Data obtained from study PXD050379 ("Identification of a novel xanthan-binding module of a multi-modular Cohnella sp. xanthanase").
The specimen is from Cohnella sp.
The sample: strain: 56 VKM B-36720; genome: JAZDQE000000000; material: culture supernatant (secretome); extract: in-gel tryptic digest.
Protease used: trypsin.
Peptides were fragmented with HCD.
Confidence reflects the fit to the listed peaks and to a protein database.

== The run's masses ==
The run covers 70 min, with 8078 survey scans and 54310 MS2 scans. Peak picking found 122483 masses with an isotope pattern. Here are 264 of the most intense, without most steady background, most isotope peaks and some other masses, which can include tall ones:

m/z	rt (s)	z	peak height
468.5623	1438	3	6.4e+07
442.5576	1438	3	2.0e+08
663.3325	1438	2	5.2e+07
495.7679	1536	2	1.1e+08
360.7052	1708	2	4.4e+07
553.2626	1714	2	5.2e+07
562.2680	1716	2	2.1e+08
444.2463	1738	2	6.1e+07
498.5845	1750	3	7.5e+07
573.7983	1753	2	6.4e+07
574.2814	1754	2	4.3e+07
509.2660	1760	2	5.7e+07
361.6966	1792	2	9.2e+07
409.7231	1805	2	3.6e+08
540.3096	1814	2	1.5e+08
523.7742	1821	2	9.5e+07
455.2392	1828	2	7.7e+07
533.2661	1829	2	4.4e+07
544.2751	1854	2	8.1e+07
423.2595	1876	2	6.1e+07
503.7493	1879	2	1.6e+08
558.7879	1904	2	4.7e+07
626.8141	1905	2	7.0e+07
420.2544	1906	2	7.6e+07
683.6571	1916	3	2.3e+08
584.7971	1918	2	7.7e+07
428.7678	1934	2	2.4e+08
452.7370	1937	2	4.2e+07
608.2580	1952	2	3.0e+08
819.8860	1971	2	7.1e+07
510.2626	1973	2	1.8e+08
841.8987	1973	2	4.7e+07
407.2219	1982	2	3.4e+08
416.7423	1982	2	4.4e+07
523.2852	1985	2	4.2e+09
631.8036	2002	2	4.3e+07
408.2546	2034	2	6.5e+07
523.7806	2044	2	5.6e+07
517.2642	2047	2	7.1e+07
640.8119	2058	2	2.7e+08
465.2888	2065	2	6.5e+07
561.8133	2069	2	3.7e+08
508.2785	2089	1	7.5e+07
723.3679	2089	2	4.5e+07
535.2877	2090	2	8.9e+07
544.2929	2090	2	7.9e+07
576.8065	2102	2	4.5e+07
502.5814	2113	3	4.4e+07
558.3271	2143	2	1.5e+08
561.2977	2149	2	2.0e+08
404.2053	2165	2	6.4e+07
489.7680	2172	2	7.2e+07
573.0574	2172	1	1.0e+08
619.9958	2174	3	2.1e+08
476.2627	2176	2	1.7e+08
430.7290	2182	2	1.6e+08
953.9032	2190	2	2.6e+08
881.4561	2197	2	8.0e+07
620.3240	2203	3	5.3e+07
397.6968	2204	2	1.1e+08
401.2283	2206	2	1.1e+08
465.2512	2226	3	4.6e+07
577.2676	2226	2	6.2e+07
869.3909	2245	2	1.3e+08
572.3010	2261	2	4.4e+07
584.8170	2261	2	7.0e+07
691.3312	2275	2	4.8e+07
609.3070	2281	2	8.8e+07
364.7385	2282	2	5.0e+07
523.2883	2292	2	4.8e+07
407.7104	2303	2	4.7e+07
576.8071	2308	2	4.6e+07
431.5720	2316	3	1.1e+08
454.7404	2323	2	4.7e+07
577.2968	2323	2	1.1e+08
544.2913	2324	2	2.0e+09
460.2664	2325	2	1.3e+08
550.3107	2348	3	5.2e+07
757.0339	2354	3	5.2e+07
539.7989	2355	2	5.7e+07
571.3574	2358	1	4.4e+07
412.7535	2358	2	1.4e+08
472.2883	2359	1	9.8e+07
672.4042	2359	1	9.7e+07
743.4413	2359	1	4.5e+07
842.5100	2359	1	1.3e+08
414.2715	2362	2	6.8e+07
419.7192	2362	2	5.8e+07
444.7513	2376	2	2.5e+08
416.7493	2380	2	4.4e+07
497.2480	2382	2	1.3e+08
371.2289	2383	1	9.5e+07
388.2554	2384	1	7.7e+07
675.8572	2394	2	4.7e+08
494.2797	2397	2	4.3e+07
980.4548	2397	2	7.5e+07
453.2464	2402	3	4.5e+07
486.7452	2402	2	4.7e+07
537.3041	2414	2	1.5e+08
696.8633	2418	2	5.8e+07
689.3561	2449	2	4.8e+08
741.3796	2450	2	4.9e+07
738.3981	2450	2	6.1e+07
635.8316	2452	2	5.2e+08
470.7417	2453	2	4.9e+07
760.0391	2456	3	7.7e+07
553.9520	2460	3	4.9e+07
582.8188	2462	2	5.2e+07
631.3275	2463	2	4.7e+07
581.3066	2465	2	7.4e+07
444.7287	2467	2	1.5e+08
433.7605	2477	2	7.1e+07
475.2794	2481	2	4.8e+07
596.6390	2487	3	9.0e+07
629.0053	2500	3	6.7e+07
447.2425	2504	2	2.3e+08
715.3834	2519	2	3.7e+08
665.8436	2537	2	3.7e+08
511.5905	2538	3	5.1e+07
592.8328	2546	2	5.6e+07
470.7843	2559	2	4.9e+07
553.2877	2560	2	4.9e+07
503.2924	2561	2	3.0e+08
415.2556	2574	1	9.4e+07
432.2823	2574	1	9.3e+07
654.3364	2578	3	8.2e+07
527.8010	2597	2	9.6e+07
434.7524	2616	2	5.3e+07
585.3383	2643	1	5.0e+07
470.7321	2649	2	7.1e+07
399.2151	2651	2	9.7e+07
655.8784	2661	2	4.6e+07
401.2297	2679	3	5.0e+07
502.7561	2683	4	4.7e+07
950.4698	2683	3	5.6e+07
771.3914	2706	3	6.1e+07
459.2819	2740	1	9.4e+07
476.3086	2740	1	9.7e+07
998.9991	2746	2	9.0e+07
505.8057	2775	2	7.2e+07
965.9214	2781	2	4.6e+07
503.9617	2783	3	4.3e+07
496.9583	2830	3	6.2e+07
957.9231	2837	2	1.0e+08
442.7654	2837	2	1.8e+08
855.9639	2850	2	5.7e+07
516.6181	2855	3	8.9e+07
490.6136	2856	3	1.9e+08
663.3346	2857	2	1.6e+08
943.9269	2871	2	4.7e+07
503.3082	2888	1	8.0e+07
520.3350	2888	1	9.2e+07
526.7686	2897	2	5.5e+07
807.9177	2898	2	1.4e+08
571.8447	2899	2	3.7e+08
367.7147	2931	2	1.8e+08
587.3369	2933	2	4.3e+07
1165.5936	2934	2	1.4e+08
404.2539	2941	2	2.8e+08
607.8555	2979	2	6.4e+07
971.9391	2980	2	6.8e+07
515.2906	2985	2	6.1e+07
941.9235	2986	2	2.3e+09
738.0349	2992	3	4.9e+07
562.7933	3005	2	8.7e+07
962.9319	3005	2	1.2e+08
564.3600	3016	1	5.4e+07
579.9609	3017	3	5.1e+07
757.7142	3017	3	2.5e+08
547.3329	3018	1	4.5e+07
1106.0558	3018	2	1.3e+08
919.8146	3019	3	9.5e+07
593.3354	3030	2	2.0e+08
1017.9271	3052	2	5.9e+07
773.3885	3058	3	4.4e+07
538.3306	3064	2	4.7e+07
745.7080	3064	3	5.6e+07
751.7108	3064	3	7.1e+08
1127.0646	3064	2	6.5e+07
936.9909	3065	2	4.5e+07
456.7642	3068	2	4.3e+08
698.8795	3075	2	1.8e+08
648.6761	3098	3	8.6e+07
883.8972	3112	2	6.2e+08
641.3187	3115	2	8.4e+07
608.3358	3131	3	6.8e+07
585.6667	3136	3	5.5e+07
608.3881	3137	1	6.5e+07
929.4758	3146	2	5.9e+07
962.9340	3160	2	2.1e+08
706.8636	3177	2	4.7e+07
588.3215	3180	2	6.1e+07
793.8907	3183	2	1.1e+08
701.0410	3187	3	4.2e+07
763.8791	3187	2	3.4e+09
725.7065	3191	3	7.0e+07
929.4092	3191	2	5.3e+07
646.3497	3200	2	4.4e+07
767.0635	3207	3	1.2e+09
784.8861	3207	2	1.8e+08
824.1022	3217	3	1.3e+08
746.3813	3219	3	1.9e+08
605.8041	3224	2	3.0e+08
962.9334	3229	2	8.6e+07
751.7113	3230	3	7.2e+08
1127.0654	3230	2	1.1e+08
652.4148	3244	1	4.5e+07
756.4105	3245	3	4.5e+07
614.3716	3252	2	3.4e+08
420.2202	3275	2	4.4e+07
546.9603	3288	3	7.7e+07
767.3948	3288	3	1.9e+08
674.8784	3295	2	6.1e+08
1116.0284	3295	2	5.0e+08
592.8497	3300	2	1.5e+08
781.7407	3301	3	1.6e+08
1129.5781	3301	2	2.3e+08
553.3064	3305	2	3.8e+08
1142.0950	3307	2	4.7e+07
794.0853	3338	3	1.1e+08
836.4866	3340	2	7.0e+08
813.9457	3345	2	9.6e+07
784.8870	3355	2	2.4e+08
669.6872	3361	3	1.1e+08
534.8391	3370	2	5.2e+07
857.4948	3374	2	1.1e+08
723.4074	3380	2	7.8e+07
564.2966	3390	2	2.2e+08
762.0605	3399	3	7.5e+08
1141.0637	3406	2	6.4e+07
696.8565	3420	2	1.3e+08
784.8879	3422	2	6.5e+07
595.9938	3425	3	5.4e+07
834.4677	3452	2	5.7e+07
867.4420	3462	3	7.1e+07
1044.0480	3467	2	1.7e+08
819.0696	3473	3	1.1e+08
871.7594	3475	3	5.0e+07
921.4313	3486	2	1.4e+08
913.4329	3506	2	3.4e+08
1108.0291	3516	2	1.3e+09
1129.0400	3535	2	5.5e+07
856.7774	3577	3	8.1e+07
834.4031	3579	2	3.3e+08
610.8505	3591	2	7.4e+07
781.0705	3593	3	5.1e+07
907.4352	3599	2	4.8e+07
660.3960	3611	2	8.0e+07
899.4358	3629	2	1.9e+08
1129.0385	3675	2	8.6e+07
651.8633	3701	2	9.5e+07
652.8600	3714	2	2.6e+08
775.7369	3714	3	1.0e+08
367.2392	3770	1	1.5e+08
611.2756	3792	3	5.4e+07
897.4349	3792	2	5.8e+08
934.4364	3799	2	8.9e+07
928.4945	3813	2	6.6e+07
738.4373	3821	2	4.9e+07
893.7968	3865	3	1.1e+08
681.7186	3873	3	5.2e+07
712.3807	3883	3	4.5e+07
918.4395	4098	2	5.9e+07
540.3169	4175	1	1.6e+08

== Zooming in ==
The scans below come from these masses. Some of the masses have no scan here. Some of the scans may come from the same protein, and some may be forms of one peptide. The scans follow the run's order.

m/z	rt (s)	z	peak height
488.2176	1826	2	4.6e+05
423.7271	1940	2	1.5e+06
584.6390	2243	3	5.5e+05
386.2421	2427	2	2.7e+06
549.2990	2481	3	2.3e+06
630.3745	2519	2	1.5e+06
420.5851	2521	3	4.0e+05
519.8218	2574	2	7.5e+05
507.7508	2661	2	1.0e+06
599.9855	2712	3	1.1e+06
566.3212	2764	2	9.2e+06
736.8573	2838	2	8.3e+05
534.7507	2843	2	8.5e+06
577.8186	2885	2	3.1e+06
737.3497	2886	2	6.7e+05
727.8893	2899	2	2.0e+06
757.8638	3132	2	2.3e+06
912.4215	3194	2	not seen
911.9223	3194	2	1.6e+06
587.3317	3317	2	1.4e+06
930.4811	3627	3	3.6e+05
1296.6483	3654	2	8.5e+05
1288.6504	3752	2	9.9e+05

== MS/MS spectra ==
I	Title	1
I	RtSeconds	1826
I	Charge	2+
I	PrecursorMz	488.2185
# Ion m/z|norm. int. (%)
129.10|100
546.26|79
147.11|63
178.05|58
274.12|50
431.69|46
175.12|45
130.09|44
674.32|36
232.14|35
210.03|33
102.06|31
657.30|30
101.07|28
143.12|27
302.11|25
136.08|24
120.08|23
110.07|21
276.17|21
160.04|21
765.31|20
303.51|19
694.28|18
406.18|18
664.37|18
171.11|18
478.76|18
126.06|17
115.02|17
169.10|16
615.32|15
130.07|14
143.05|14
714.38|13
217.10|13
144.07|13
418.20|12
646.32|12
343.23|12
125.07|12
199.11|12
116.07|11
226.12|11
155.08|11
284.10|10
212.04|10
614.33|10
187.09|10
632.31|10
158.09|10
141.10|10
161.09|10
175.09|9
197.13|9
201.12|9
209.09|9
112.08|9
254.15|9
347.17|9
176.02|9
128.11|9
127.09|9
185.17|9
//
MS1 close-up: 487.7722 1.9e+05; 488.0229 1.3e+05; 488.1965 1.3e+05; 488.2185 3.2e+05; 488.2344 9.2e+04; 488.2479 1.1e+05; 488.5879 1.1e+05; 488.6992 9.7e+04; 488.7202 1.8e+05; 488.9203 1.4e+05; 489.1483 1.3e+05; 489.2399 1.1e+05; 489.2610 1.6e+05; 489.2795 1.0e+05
Best match: DWQGAADGR
Certainty: 99%
Lower-ranked matches: none found
Peak identities: y6 546.26; a2 274.12; y1 175.12; y7 674.32; y2 232.14; y7-NH3 657.30; imm Q 101.07; b2 302.11; y4 418.20; b2-H2O 284.10; y1-NH3 158.09; y3 347.17

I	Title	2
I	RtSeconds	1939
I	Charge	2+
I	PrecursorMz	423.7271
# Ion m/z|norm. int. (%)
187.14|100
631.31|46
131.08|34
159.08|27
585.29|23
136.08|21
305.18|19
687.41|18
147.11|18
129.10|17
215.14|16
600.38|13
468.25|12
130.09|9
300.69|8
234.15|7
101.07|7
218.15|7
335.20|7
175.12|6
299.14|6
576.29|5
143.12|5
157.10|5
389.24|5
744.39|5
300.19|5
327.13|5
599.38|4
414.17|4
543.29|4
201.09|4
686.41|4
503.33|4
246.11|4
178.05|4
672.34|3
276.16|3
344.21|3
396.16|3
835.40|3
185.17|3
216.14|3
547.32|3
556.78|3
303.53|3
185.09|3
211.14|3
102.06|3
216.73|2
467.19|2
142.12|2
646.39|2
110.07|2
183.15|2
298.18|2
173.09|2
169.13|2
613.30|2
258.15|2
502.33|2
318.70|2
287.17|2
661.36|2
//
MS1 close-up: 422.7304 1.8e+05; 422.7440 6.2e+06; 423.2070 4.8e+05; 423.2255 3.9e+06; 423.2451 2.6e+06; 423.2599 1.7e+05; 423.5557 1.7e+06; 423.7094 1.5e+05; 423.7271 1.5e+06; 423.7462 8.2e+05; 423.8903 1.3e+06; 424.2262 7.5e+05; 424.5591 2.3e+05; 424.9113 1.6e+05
Best match: TLYYSAK via the M+1 peak
Certainty: 99%
Lower-ranked matches: none found
Peak identities: a2 187.14; y5 631.31; internal SA-CO 131.08; internal SA 159.08; imm Y 136.08; y3 305.18; y1 147.11; y1-H2O 129.10; b2 215.14; y4 468.25; y1-NH3 130.09; y2 218.15; internal YY-CO 299.14; y6 744.39; internal YY 327.13; internal YYS 414.17; internal YYS-H2O 396.16; y5-H2O 613.30; y3-H2O 287.17

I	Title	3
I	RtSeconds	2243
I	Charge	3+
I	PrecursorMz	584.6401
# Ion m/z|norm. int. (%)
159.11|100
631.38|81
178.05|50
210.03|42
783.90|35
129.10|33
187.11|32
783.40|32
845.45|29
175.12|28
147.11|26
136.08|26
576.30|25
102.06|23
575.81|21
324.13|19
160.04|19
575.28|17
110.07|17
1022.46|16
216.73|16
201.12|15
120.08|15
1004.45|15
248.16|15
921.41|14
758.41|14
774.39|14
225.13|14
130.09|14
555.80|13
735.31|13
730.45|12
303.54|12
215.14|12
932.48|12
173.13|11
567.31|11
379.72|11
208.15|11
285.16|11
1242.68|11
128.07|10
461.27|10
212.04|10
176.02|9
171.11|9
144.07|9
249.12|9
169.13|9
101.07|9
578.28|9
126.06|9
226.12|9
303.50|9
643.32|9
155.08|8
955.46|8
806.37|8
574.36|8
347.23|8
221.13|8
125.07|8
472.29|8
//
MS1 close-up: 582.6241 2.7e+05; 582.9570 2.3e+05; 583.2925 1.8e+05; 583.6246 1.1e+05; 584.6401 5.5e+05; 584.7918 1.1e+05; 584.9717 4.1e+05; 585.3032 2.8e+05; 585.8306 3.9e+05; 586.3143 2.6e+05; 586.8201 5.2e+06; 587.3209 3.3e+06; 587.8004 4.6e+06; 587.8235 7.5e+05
Best match: SVGEHPGAADTVGINVTK
Certainty: 99%
Lower-ranked matches: none found
Peak identities: a2 159.11; y6 631.38; y16++ iso1 783.90; y1-H2O 129.10; b2 187.11; y16++ 783.40; y1 147.11; imm E 102.06; internal GEH 324.13; imm H 110.07; b11 1022.46; b11-H2O 1004.45; y2 248.16; b10 921.41; y16-H2O++ 774.39; y1-NH3 130.09; y7 730.45; internal GIN 285.16; y13 1242.68; y4 461.27; b3-H2O 226.12; y5 574.36; y3 347.23

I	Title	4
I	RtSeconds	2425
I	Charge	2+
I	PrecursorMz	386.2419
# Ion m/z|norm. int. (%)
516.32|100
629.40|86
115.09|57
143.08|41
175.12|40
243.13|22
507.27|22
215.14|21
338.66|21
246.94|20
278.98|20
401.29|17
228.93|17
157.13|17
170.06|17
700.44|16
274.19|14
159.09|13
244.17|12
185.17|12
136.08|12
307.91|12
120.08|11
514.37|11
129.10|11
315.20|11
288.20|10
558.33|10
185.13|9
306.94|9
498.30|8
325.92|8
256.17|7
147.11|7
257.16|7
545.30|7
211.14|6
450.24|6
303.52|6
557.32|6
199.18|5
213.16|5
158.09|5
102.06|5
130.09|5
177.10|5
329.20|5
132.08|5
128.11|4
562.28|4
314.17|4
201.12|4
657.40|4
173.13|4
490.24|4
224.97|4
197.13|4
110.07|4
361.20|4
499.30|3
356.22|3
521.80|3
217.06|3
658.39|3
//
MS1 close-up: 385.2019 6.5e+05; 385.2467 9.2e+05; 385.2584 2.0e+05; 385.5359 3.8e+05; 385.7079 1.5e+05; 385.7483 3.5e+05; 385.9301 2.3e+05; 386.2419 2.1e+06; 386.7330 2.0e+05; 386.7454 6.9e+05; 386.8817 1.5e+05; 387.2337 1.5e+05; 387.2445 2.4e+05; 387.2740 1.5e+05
Best match: unassigned

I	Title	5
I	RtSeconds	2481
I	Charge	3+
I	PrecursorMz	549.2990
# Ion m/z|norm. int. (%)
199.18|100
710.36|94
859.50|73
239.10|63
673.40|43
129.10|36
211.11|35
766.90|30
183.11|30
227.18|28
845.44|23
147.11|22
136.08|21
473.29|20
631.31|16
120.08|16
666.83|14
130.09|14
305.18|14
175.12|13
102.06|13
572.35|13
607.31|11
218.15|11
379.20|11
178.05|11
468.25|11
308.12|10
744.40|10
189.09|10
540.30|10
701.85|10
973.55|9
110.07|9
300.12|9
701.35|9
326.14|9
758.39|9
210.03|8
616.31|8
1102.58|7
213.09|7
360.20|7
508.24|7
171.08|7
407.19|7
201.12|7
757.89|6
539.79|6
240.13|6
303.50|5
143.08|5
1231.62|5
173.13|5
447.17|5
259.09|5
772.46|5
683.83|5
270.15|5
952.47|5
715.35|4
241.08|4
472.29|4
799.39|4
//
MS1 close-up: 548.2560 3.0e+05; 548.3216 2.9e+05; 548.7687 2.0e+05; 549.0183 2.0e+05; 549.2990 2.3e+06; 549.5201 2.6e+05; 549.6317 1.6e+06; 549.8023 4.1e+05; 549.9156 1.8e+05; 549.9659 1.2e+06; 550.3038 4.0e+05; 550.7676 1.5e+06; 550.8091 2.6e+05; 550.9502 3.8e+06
Best match: ILSTQ[+0.9840]EKTLYYSAK
Certainty: 99%
Lower-ranked matches: none found
Peak identities: a2 199.18; y12++ 710.36; y1-H2O 129.10; y13++ 766.90; b2 227.18; y7 845.44; y1 147.11; imm Y 136.08; y5 631.31; y11++ 666.83; y1-NH3 130.09; y3 305.18; imm E 102.06; y10-H2O++ 607.31; y2 218.15; y4 468.25; y6 744.40; internal ST 189.09; y12-NH3++ 701.85; y8 973.55; y12-H2O++ 701.35; y13-H2O++ iso1 758.39; y10++ 616.31; y9 1102.58; internal ST-H2O 171.08; y2-NH3 201.12; y13-H2O++ 757.89; y10 1231.62; internal STQ[+0.9840]E 447.17; internal Q[+0.9840]E 259.09; internal Q[+0.9840]E-H2O 241.08

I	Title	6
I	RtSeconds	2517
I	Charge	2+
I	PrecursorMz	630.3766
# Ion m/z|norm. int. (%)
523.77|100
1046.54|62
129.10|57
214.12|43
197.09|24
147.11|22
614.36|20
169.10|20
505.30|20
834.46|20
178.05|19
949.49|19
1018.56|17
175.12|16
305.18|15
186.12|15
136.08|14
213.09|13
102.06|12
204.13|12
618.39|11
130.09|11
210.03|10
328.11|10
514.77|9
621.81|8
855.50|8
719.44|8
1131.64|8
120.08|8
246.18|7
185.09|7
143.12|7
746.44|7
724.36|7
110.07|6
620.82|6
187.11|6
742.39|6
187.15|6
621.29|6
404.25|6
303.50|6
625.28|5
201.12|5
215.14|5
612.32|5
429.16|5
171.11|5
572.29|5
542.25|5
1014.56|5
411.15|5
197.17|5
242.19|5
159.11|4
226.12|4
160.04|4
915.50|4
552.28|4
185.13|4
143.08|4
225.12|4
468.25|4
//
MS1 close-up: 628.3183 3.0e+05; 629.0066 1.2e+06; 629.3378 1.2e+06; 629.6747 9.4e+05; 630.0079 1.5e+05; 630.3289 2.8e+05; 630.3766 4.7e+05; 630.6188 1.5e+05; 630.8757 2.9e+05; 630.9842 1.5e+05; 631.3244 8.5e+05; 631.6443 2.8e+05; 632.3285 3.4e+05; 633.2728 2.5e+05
Best match: KLYIQPGDVVK
Certainty: 90%
Lower-ranked matches: none found
Peak identities: y1-H2O 129.10; y1 147.11; y6 614.36; y9 1018.56; imm Y 136.08; y1-NH3 130.09; y8 855.50; y10 1131.64; y2 246.18; b9 1014.56; b2 242.19; b8 915.50

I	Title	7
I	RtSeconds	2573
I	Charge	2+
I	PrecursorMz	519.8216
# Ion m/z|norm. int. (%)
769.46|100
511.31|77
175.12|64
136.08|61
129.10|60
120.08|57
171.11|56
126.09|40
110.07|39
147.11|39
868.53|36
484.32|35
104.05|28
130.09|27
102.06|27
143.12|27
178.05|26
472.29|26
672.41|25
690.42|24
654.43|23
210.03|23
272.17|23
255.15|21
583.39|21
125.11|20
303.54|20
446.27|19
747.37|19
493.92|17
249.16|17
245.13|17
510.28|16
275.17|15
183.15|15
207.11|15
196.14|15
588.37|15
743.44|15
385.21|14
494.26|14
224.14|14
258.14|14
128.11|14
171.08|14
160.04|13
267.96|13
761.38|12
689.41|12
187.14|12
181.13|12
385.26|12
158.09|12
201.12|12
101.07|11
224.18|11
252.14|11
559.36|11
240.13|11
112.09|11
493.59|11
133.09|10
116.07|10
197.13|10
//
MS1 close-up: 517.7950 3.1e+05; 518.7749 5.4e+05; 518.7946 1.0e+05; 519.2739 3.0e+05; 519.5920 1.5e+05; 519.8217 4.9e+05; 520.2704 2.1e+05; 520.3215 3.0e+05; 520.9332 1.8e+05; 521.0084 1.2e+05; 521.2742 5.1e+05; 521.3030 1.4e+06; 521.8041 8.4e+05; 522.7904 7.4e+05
Best match: [+42.0106]-KVDAVVIPR
Certainty: 90%
Lower-ranked matches: none found
Peak identities: y7 769.46; p-NH3++ 511.31; y1 175.12; b1 171.11; y8 868.53; y4 484.32; a1 143.12; y6 654.43; y2 272.17; y2-NH3 255.15; y5 583.39; b3 385.21; y3 385.26; y1-NH3 158.09; imm R-NH3 112.09

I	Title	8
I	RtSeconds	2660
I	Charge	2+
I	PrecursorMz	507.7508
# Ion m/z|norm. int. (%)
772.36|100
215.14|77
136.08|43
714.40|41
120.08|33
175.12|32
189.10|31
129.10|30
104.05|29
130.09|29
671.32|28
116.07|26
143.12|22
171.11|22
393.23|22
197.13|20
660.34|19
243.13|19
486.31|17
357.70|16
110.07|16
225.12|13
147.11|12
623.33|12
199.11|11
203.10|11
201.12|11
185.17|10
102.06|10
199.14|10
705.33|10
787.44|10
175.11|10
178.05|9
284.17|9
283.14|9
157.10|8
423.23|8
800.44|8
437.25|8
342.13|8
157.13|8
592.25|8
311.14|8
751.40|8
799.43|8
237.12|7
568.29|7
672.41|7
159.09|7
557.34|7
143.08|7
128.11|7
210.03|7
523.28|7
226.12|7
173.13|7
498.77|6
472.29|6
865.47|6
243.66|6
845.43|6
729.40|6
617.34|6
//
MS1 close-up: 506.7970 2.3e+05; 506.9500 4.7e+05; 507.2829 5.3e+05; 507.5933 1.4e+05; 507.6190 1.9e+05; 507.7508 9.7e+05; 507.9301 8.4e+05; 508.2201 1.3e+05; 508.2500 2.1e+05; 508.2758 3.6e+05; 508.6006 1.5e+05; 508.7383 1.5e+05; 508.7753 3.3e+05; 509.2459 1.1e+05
Best match: TIEDYFAR
Certainty: 30%
Lower-ranked matches: another sequence or form (70%)
Peak identities: b2 215.14; imm Y 136.08; imm F 120.08; y1 175.12; y5 671.32; y3 393.23; b2-H2O 197.13; imm E 102.06

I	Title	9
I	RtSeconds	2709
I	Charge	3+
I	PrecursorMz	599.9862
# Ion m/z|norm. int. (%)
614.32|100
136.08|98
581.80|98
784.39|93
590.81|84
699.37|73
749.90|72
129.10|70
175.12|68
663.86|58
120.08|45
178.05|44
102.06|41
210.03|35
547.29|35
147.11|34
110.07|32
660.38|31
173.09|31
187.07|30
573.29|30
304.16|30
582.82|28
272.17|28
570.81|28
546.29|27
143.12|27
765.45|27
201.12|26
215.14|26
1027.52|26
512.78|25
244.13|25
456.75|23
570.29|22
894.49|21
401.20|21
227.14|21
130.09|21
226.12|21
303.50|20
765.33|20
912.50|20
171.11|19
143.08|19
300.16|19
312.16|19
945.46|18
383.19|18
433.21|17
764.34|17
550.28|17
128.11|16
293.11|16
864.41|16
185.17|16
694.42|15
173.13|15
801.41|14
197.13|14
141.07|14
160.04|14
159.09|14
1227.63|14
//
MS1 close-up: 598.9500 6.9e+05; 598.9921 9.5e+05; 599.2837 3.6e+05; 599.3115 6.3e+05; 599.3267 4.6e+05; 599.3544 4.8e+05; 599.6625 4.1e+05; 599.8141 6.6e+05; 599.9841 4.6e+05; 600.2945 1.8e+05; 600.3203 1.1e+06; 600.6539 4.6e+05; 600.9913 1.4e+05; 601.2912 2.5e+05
Best match: ADITAVSIDKPHFMPR
Certainty: 99%
Lower-ranked matches: none found
Peak identities: y10++ 614.32; y6 784.39; y12++ 699.37; y13++ 749.90; y1 175.12; y11++ 663.86; imm F 120.08; b11-H2O++ 547.29; imm H 110.07; b2 187.07; y2 272.17; y9++ 570.81; y8 1027.52; y7++ 456.75; b4 401.20; y7 912.50; b3 300.16; b4-H2O 383.19; y4 550.28; y10 1227.63

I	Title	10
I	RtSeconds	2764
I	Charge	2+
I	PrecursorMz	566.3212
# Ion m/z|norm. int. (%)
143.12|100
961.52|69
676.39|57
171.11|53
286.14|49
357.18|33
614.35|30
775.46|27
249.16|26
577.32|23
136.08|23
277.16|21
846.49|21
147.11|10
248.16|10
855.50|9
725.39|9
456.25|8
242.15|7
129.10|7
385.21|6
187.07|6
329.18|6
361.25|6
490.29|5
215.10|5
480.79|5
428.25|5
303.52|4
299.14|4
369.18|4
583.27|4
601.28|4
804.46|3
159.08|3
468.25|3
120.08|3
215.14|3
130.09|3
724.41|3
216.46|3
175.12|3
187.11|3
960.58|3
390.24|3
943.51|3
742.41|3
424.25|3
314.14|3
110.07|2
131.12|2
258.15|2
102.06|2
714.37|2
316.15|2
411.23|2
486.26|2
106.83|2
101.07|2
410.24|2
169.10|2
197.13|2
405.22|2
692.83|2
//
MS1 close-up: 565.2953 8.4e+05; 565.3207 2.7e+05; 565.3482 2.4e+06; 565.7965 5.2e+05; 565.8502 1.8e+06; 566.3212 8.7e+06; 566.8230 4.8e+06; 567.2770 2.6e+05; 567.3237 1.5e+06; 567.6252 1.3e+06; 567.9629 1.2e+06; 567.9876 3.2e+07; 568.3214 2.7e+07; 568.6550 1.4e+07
Compared with scan 6, this peptide measures about 128.11 Da lighter. Shared peaks include scan 6's y1, y6 and y8.
Best match: LYIQPGDVVK
Certainty: 90%
Lower-ranked matches: none found
Peak identities: y6 614.35; a2 249.16; imm Y 136.08; b2 277.16; y1 147.11; y8 855.50; y7-NH3 725.39; y1-H2O 129.10; y8++ 428.25; y1-NH3 130.09; y7-H2O 724.41; b3 390.24; y7 742.41; imm Q 101.07

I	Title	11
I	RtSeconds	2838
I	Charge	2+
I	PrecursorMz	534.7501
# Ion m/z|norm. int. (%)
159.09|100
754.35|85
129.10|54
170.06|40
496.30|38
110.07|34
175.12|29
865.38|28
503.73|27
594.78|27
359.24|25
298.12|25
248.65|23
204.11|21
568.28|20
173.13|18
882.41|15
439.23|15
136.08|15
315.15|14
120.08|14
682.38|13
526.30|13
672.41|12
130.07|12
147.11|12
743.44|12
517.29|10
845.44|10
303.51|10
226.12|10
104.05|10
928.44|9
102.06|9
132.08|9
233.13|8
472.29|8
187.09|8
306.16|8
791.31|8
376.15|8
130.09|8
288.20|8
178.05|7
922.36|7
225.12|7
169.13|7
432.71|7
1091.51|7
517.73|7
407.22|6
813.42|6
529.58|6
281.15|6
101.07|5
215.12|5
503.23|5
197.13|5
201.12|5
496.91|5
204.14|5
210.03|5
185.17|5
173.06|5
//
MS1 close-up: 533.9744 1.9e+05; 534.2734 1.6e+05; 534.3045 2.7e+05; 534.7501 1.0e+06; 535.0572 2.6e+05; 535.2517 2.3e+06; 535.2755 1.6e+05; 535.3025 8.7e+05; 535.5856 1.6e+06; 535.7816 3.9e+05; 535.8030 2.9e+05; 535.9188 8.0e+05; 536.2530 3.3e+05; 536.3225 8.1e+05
Best match: WQWEYTR
Certainty: 99%
Lower-ranked matches: none found
Peak identities: imm W 159.09; y5 754.35; y1 175.12; y6-NH3 865.38; b2-NH3 298.12; y4 568.28; y6 882.41; y3 439.23; imm Y 136.08; b2 315.15; imm E 102.06; y6-H2O++ 432.71; imm Q 101.07

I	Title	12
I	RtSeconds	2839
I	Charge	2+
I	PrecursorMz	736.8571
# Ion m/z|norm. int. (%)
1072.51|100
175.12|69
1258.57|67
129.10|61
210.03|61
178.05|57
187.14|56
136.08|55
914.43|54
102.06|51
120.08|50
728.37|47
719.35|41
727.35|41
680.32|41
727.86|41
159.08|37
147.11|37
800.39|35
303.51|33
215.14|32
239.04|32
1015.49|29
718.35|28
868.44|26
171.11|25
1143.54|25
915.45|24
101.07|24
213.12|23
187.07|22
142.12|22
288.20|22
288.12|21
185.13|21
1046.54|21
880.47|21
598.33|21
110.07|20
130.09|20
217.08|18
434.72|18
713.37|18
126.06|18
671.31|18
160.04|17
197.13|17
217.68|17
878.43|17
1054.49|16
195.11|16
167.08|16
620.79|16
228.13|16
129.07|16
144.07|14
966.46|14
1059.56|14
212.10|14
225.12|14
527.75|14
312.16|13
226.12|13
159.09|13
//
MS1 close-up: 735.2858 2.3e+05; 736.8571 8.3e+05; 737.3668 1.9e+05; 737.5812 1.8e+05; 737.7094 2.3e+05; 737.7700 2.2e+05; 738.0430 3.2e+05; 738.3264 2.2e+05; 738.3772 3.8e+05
Best match: LTDAGTNSDYFLR
Certainty: 99%
Lower-ranked matches: none found
Peak identities: y9 1072.51; y1 175.12; y11 1258.57; a2 187.14; imm Y 136.08; y7 914.43; imm F 120.08; y12++ 680.32; internal GT 159.08; y6 800.39; b2 215.14; y8 1015.49; y10 1143.54; internal AG-CO 101.07; internal DA 187.07; y2 288.20; internal TDA 288.12; y4 598.33; internal TD 217.08; y5 713.37; y12-H2O++ 671.31; b2-H2O 197.13; y9-H2O 1054.49; y11-H2O++ 620.79; internal AG 129.07; y9-H2O++ 527.75; b3-H2O 312.16

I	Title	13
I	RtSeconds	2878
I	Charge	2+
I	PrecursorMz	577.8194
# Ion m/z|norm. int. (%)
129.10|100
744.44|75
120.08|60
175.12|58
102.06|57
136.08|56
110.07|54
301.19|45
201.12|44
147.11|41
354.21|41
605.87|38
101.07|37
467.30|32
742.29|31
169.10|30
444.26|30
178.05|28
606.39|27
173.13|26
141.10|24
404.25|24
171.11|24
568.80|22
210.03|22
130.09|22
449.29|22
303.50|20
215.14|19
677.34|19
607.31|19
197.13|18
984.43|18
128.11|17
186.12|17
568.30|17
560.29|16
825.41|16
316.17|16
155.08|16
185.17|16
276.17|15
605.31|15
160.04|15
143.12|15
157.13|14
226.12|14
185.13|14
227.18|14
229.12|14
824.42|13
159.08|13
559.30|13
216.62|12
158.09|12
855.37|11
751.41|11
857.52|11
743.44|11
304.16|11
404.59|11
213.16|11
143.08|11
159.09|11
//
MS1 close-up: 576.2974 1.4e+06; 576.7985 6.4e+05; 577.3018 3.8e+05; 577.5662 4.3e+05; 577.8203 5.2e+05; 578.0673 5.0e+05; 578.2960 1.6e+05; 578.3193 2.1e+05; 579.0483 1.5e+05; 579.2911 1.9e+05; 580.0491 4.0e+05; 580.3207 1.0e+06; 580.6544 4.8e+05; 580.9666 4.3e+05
Best match: no reliable match

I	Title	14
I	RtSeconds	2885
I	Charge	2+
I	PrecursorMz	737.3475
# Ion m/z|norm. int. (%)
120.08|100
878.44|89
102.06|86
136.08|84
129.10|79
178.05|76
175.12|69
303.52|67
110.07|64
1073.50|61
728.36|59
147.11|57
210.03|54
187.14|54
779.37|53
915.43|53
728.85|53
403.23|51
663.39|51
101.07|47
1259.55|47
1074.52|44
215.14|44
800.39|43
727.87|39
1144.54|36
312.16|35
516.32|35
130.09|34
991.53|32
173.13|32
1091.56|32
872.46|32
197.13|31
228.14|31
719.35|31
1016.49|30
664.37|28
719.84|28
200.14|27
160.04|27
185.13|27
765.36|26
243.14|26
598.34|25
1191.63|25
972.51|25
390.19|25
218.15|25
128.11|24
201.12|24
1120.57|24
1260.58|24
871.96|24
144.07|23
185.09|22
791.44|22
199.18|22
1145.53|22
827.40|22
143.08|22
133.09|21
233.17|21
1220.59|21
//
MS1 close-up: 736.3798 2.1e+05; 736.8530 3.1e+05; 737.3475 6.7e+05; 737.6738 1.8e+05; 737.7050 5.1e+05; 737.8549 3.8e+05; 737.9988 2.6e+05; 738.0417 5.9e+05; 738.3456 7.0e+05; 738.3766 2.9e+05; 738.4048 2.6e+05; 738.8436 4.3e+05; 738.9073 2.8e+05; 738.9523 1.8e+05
Compared with scan 12, this peptide measures about 0.98 Da heavier. Recurring here: scan 12's b2, y1, y4 and y6. Moved by the same mass: that scan's y7 to 915.43, y9 to 1073.50, y10 to 1144.54, y11 to 1259.55.
Best match: LTDAGTN[+0.9840]SDYFLR
Certainty: 99%
Lower-ranked matches: none found
Peak identities: imm F 120.08; imm Y 136.08; y1 175.12; y9 1073.50; a2 187.14; y7 915.43; p-NH3++ 728.85; y11 1259.55; b2 215.14; y6 800.39; y10 1144.54; b3-H2O 312.16; b2-H2O 197.13; y4 598.34

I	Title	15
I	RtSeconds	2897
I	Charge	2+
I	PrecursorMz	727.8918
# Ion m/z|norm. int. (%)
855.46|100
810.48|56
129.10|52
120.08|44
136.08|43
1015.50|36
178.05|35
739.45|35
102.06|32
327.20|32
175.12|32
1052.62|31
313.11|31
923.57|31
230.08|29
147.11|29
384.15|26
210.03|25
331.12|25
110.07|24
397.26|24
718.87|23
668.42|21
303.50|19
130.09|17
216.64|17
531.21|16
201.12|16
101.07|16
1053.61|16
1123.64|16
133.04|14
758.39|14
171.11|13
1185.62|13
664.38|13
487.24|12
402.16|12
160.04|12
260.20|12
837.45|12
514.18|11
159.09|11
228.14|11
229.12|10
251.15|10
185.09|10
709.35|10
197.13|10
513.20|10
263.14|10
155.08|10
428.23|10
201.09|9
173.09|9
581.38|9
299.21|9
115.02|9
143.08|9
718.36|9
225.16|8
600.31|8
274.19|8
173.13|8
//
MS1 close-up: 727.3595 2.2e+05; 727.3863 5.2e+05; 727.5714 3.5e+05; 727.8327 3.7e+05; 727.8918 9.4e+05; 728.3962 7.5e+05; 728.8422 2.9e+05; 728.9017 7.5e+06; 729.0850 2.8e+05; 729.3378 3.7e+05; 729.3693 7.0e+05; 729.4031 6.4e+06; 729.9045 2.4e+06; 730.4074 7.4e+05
Best match: GVIGLC[+57.0215]PPDVQTAK
Certainty: 90%
Lower-ranked matches: none found
Peak identities: y8 855.46; a2 129.10; y9 1015.50; b4 327.20; y1 147.11; y1-NH3 130.09; y2-NH3 201.12; imm Q 101.07; imm C(cam) 133.04; y7 758.39; y11 1185.62; y8-H2O 837.45; y8++ 428.23; a4 299.21; b6 600.31

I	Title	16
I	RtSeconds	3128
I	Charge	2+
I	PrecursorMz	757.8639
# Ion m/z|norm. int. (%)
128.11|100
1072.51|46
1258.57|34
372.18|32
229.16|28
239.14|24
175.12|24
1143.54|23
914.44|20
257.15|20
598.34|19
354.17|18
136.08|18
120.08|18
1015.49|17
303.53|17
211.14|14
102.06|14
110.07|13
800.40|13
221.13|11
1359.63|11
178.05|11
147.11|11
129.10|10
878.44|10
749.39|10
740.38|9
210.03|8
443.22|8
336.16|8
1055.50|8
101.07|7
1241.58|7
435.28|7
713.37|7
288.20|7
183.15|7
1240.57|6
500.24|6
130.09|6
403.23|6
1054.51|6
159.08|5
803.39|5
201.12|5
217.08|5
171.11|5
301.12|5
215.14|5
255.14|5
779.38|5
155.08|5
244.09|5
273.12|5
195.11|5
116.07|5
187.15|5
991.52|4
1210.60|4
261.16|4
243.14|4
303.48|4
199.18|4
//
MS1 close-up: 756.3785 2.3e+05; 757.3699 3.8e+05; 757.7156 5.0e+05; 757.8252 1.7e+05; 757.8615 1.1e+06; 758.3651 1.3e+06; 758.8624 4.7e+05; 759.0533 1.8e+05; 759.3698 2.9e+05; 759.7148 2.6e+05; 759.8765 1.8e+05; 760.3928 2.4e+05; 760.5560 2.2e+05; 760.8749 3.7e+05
Compared with scan 12, the neutral mass is about 42.01 Da heavier. Shared peaks include scan 12's y4, y5, y6, y7, y8, y9, y10 and y11. Shifted by that mass: that scan's b2 to 257.15.
Best match: [+42.0106]-LTDAGTNSDYFLR
Certainty: 85%
Lower-ranked matches: another sequence or form (15%)
Peak identities: a1 128.11; y9 1072.51; y11 1258.57; b3 372.18; a2 229.16; b2-H2O 239.14; y1 175.12; y10 1143.54; y7 914.44; b2 257.15; y4 598.34; b3-H2O 354.17; imm Y 136.08; imm F 120.08; y8 1015.49; y6 800.40; y12 1359.63; b4 443.22; y9-NH3 1055.50; y11-H2O iso1 1241.58; y3 435.28; y5 713.37; y2 288.20; y11-H2O 1240.57; b5 500.24; y9-H2O 1054.51; internal GT 159.08; internal TD 217.08; internal DAG 244.09; internal FL 261.16

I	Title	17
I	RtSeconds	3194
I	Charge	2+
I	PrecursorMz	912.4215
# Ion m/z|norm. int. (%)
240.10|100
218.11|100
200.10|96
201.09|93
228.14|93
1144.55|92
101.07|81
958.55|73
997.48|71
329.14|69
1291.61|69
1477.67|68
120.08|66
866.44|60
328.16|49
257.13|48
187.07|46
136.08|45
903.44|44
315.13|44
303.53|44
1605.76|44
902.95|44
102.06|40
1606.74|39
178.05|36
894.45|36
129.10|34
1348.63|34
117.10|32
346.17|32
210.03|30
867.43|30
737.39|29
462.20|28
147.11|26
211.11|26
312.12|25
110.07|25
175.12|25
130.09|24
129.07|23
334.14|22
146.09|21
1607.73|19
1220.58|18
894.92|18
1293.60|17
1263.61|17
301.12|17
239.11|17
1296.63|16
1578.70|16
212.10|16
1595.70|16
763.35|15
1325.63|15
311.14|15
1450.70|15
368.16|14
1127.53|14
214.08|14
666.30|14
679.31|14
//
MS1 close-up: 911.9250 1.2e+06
Best match: VQTALAH[+15.9949]EMFFGEQQA via the M+1 peak
Certainty: 75%
Lower-ranked matches: another sequence or form (25%)
Peak identities: y2 218.11; y2-H2O 200.10; y2-NH3 201.09; b2 228.14; b10 1144.55; imm Q 101.07; b9 997.48; y3-NH3 329.14; b11 1291.61; b13 1477.67; imm F 120.08; b8 866.44; y3-H2O 328.16; internal QQ 257.13; internal GE 187.07; internal GEQ 315.13; b14 1605.76; imm E 102.06; b12 1348.63; y3 346.17; b7 737.39; internal FGEQ 462.20; b2-NH3 211.11; imm H 110.07; internal FGE 334.14; y14-NH3 1578.70; y14 1595.70; b10-NH3 1127.53; b12-NH3++ 666.30; y6 679.31

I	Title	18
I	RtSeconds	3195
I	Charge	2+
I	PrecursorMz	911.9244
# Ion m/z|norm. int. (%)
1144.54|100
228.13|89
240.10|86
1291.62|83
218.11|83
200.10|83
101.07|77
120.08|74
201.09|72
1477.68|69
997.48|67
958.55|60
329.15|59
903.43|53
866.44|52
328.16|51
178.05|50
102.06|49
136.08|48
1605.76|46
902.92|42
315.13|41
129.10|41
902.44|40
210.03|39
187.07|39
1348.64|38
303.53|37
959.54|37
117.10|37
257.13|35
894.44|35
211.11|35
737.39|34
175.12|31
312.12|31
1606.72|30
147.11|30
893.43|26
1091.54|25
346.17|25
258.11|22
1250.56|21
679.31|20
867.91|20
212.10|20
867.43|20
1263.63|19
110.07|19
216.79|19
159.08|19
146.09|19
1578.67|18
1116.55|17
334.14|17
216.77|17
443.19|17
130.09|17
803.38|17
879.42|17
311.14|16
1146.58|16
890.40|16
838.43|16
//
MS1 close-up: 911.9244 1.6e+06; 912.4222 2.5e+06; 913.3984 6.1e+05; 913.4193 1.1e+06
Best match: VQTALAHEM[+15.9949]FFGEQQA
Certainty: 55%
Lower-ranked matches: VQTALAH[+15.9949]EMFFGEQQA (35%)
These differ only in where the modification sits.
Peak identities, assuming the first: b10 1144.54; b2 228.13; b11 1291.62; y2 218.11; y2-H2O 200.10; imm Q 101.07; imm F 120.08; y2-NH3 201.09; b13 1477.68; b9 997.48; y3-NH3 329.15; p-H2O++ iso1 903.43; y3-H2O 328.16; imm E 102.06; b14 1605.76; p-H2O++ 902.92; internal GEQ 315.13; b12 1348.64; b2-NH3 211.11; y3 346.17; y6 679.31; a11 1263.63; imm H 110.07; a10 1116.55; internal FGE 334.14; internal GEQQ 443.19; b14++ 803.38

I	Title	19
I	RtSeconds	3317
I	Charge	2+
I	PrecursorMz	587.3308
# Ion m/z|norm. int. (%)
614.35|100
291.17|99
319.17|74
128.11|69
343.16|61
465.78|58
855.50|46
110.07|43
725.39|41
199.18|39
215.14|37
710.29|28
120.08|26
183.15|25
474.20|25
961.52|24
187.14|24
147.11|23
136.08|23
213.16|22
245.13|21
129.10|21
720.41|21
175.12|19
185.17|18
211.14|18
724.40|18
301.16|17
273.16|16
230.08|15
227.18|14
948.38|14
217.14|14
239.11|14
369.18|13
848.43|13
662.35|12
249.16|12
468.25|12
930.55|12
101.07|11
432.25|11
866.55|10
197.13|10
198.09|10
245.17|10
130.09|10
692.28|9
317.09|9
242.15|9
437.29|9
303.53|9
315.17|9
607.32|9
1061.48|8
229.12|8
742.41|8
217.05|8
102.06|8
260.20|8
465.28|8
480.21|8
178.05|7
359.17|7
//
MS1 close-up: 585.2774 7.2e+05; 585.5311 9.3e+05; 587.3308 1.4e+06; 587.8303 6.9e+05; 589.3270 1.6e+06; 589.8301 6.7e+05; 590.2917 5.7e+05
Best match: [+42.0106]-LYIQPGDVVK
Certainty: 25%
Lower-ranked matches: another sequence or form (75%)
Peak identities: y6 614.35; a2 291.17; b2 319.17; a1 128.11; y8 855.50; y7-NH3 725.39; y1 147.11; imm Y 136.08; y1-H2O 129.10; y7-H2O 724.40; b2-H2O 301.16; internal PGDV 369.18; internal PGDVV 468.25; imm Q 101.07; b3 432.25; y1-NH3 130.09; y7 742.41

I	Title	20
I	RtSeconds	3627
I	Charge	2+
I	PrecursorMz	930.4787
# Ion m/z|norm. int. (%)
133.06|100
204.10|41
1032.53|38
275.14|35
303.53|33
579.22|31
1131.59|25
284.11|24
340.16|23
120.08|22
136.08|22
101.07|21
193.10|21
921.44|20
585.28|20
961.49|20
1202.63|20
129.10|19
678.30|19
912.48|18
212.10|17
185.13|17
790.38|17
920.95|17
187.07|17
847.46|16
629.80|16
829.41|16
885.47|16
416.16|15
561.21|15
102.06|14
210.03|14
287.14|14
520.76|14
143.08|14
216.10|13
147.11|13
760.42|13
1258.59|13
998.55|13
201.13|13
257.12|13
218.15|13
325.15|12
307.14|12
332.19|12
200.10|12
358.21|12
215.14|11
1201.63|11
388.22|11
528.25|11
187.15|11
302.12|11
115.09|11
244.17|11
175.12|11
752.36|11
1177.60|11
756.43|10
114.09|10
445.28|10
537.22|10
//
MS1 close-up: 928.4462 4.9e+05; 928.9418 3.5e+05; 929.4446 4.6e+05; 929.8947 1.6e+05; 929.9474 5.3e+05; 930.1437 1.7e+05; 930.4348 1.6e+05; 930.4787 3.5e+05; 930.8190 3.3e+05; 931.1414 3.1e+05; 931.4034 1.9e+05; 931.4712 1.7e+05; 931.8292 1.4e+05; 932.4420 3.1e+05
Best match: no peptide assigned

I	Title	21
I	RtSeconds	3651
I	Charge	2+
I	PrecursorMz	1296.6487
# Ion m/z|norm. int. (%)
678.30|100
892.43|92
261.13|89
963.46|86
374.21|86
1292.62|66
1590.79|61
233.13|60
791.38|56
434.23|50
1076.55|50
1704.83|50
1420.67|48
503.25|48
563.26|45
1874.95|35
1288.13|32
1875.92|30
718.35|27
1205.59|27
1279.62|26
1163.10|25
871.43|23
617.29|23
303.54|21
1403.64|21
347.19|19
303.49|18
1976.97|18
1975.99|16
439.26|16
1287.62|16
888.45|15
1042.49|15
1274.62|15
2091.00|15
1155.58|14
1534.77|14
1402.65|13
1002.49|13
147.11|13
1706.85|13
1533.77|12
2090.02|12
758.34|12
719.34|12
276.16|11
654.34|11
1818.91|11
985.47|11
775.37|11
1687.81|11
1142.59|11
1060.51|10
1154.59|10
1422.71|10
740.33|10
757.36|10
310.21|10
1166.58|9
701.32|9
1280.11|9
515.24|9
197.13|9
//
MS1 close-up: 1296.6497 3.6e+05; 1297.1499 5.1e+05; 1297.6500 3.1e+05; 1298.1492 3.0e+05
Best match: M[+15.9949]LIENTGLNGTQIDLATLDESAEK
Certainty: 99%
Lower-ranked matches: none found
Peak identities: y6 678.30; y8 892.43; b2 261.13; y9 963.46; b3 374.21; y15 1590.79; a2 233.13; y7 791.38; y4 434.23; y10 1076.55; y16 1704.83; b4 503.25; y5 563.26; y18 1874.95; p-NH3++ 1288.13; b6 718.35; b8-NH3 871.43; b5 617.29; y3 347.19; y19 1975.99; b4-CH4SO 439.26; b8 888.45; b10-NH3 1042.49; y14 iso1 1534.77; b9 1002.49; y1 147.11; y14 1533.77; y20 2090.02; b7-NH3 758.34; y2 276.16; b9-NH3 985.47; b7 775.37; y16-NH3 1687.81; b7-H2O 757.36; b3-CH4SO 310.21; y22++ 1166.58; b6-NH3 701.32; b2-CH4SO 197.13

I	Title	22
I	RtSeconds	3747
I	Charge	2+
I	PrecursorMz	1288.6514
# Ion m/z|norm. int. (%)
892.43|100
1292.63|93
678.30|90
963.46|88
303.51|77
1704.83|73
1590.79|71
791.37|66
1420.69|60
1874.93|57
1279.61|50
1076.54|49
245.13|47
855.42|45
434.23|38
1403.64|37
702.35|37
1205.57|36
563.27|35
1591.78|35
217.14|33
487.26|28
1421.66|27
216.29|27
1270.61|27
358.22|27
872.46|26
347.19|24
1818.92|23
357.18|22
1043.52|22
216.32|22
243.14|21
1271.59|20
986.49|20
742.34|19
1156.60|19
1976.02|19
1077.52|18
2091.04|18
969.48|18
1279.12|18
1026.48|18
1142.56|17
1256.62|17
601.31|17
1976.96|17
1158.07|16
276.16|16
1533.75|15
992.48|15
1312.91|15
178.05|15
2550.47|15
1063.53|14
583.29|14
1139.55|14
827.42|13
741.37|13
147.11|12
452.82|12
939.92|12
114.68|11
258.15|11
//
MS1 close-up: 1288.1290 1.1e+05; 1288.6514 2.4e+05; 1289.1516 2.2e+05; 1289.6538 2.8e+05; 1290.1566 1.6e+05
Relative to scan 21, this peptide measures about 15.99 Da lighter. Shared peaks include that scan's y7, y8, y9, y10, y14, y15, y16 and y18. Moved by the same mass: that scan's b2 to 245.13, b3 to 358.22, b4 to 487.26, b5 to 601.31, b6 to 702.35.
Best match: MLIENTGLNGTQIDLATLDESAEK
Certainty: 99%
Lower-ranked matches: none found
Peak identities: y8 892.43; y6 678.30; y9 963.46; y16 1704.83; y15 1590.79; y7 791.37; y18 1874.93; y10 1076.54; b2 245.13; b8-NH3 855.42; y4 434.23; b6 702.35; y5 563.27; a2 217.14; b4 487.26; b3 358.22; b8 872.46; y3 347.19; internal IEN 357.18; b10 1043.52; internal IE 243.14; b9 986.49; b7-NH3 742.34; b9-NH3 969.48; b10-NH3 1026.48; b5 601.31; y22-NH3++ 1158.07; y2 276.16; y14 1533.75; b5-H2O 583.29; b7-H2O 741.37; y1 147.11; y2-H2O 258.15

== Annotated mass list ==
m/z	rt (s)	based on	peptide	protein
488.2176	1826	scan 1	DWQGAADGR	mtaD
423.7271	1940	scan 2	TLYYSAK via the M+1 peak	Efflux RND transporter periplasmic adaptor subunit (A0ABT6TI65)
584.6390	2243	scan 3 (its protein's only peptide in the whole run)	SVGEHPGAADTVGINVTK	ABC transporter permease (A0ABT6TEP7) (rests on one peptide)
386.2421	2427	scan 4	no label	-
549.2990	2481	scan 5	ILSTQ[+0.9840]EKTLYYSAK	Efflux RND transporter periplasmic adaptor subunit (A0ABT6TI65)
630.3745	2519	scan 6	KLYIQPGDVVK	Efflux RND transporter periplasmic adaptor subunit (A0ABT6TI65)
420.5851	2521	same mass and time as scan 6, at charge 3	KLYIQPGDVVK	Efflux RND transporter periplasmic adaptor subunit (A0ABT6TI65)
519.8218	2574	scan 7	[+42.0106]-KVDAVVIPR	Efflux RND transporter periplasmic adaptor subunit (A0ABT6TI65)
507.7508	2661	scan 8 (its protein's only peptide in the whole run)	TIEDYFAR (only a guess)	Glycosyl hydrolase (A0ABT6TFM3), if the peptide is right (rests on one peptide)
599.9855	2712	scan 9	ADITAVSIDKPHFMPR	mtaD
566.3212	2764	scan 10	LYIQPGDVVK	Efflux RND transporter periplasmic adaptor subunit (A0ABT6TI65)
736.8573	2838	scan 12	LTDAGTNSDYFLR	YugN family protein (A0ABT6TIS2)
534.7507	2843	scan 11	WQWEYTR	YugN family protein (A0ABT6TIS2)
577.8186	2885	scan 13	no label	-
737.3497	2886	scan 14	LTDAGTN[+0.9840]SDYFLR	YugN family protein (A0ABT6TIS2)
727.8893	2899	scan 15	GVIGLC[+57.0215]PPDVQTAK	mtaD
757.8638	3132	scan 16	[+42.0106]-LTDAGTNSDYFLR	YugN family protein (A0ABT6TIS2)
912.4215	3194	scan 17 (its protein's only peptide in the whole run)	VQTALAH[+15.9949]EMFFGEQQA via the M+1 peak (uncertain)	ASCH domain-containing protein (A0ABT6TNE9), if the peptide is right (rests on one peptide)
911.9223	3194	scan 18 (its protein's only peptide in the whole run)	VQTALAHEM[+15.9949]FFGEQQA (site uncertain)	ASCH domain-containing protein (A0ABT6TNE9) (rests on one peptide)
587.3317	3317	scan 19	[+42.0106]-LYIQPGDVVK (only a guess)	Efflux RND transporter periplasmic adaptor subunit (A0ABT6TI65), if the peptide is right
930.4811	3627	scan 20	no label	-
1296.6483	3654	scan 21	M[+15.9949]LIENTGLNGTQIDLATLDESAEK	YugN family protein (A0ABT6TIS2)
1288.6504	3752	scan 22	MLIENTGLNGTQIDLATLDESAEK	YugN family protein (A0ABT6TIS2)

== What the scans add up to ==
- Scans 1, 9 and 15: 3 peptides of 5-methylthioadenosine/S-adenosylhomocysteine deaminase (mtaD, A0ABT6TFB0, Cohnella hashimotonis). These scans cover residues 149-162, 172-180 and 366-381 of its 434 residues.
- Scans 2, 5, 6, 7 and 10: 5 peptides of Efflux RND transporter periplasmic adaptor subunit (KB449_16190, A0ABT6TI65, Cohnella hashimotonis). These scans cover residues 81-94, 103-113 and 308-316 of its 367 residues. Scan 19 may belong here too.
- Scans 11, 12, 14, 16, 21 and 22: 3 peptides of YugN family protein (KB449_15860, A0ABT6TIS2, Cohnella hashimotonis). These scans cover residues 1-24, 30-36 and 43-55 of its 114 residues.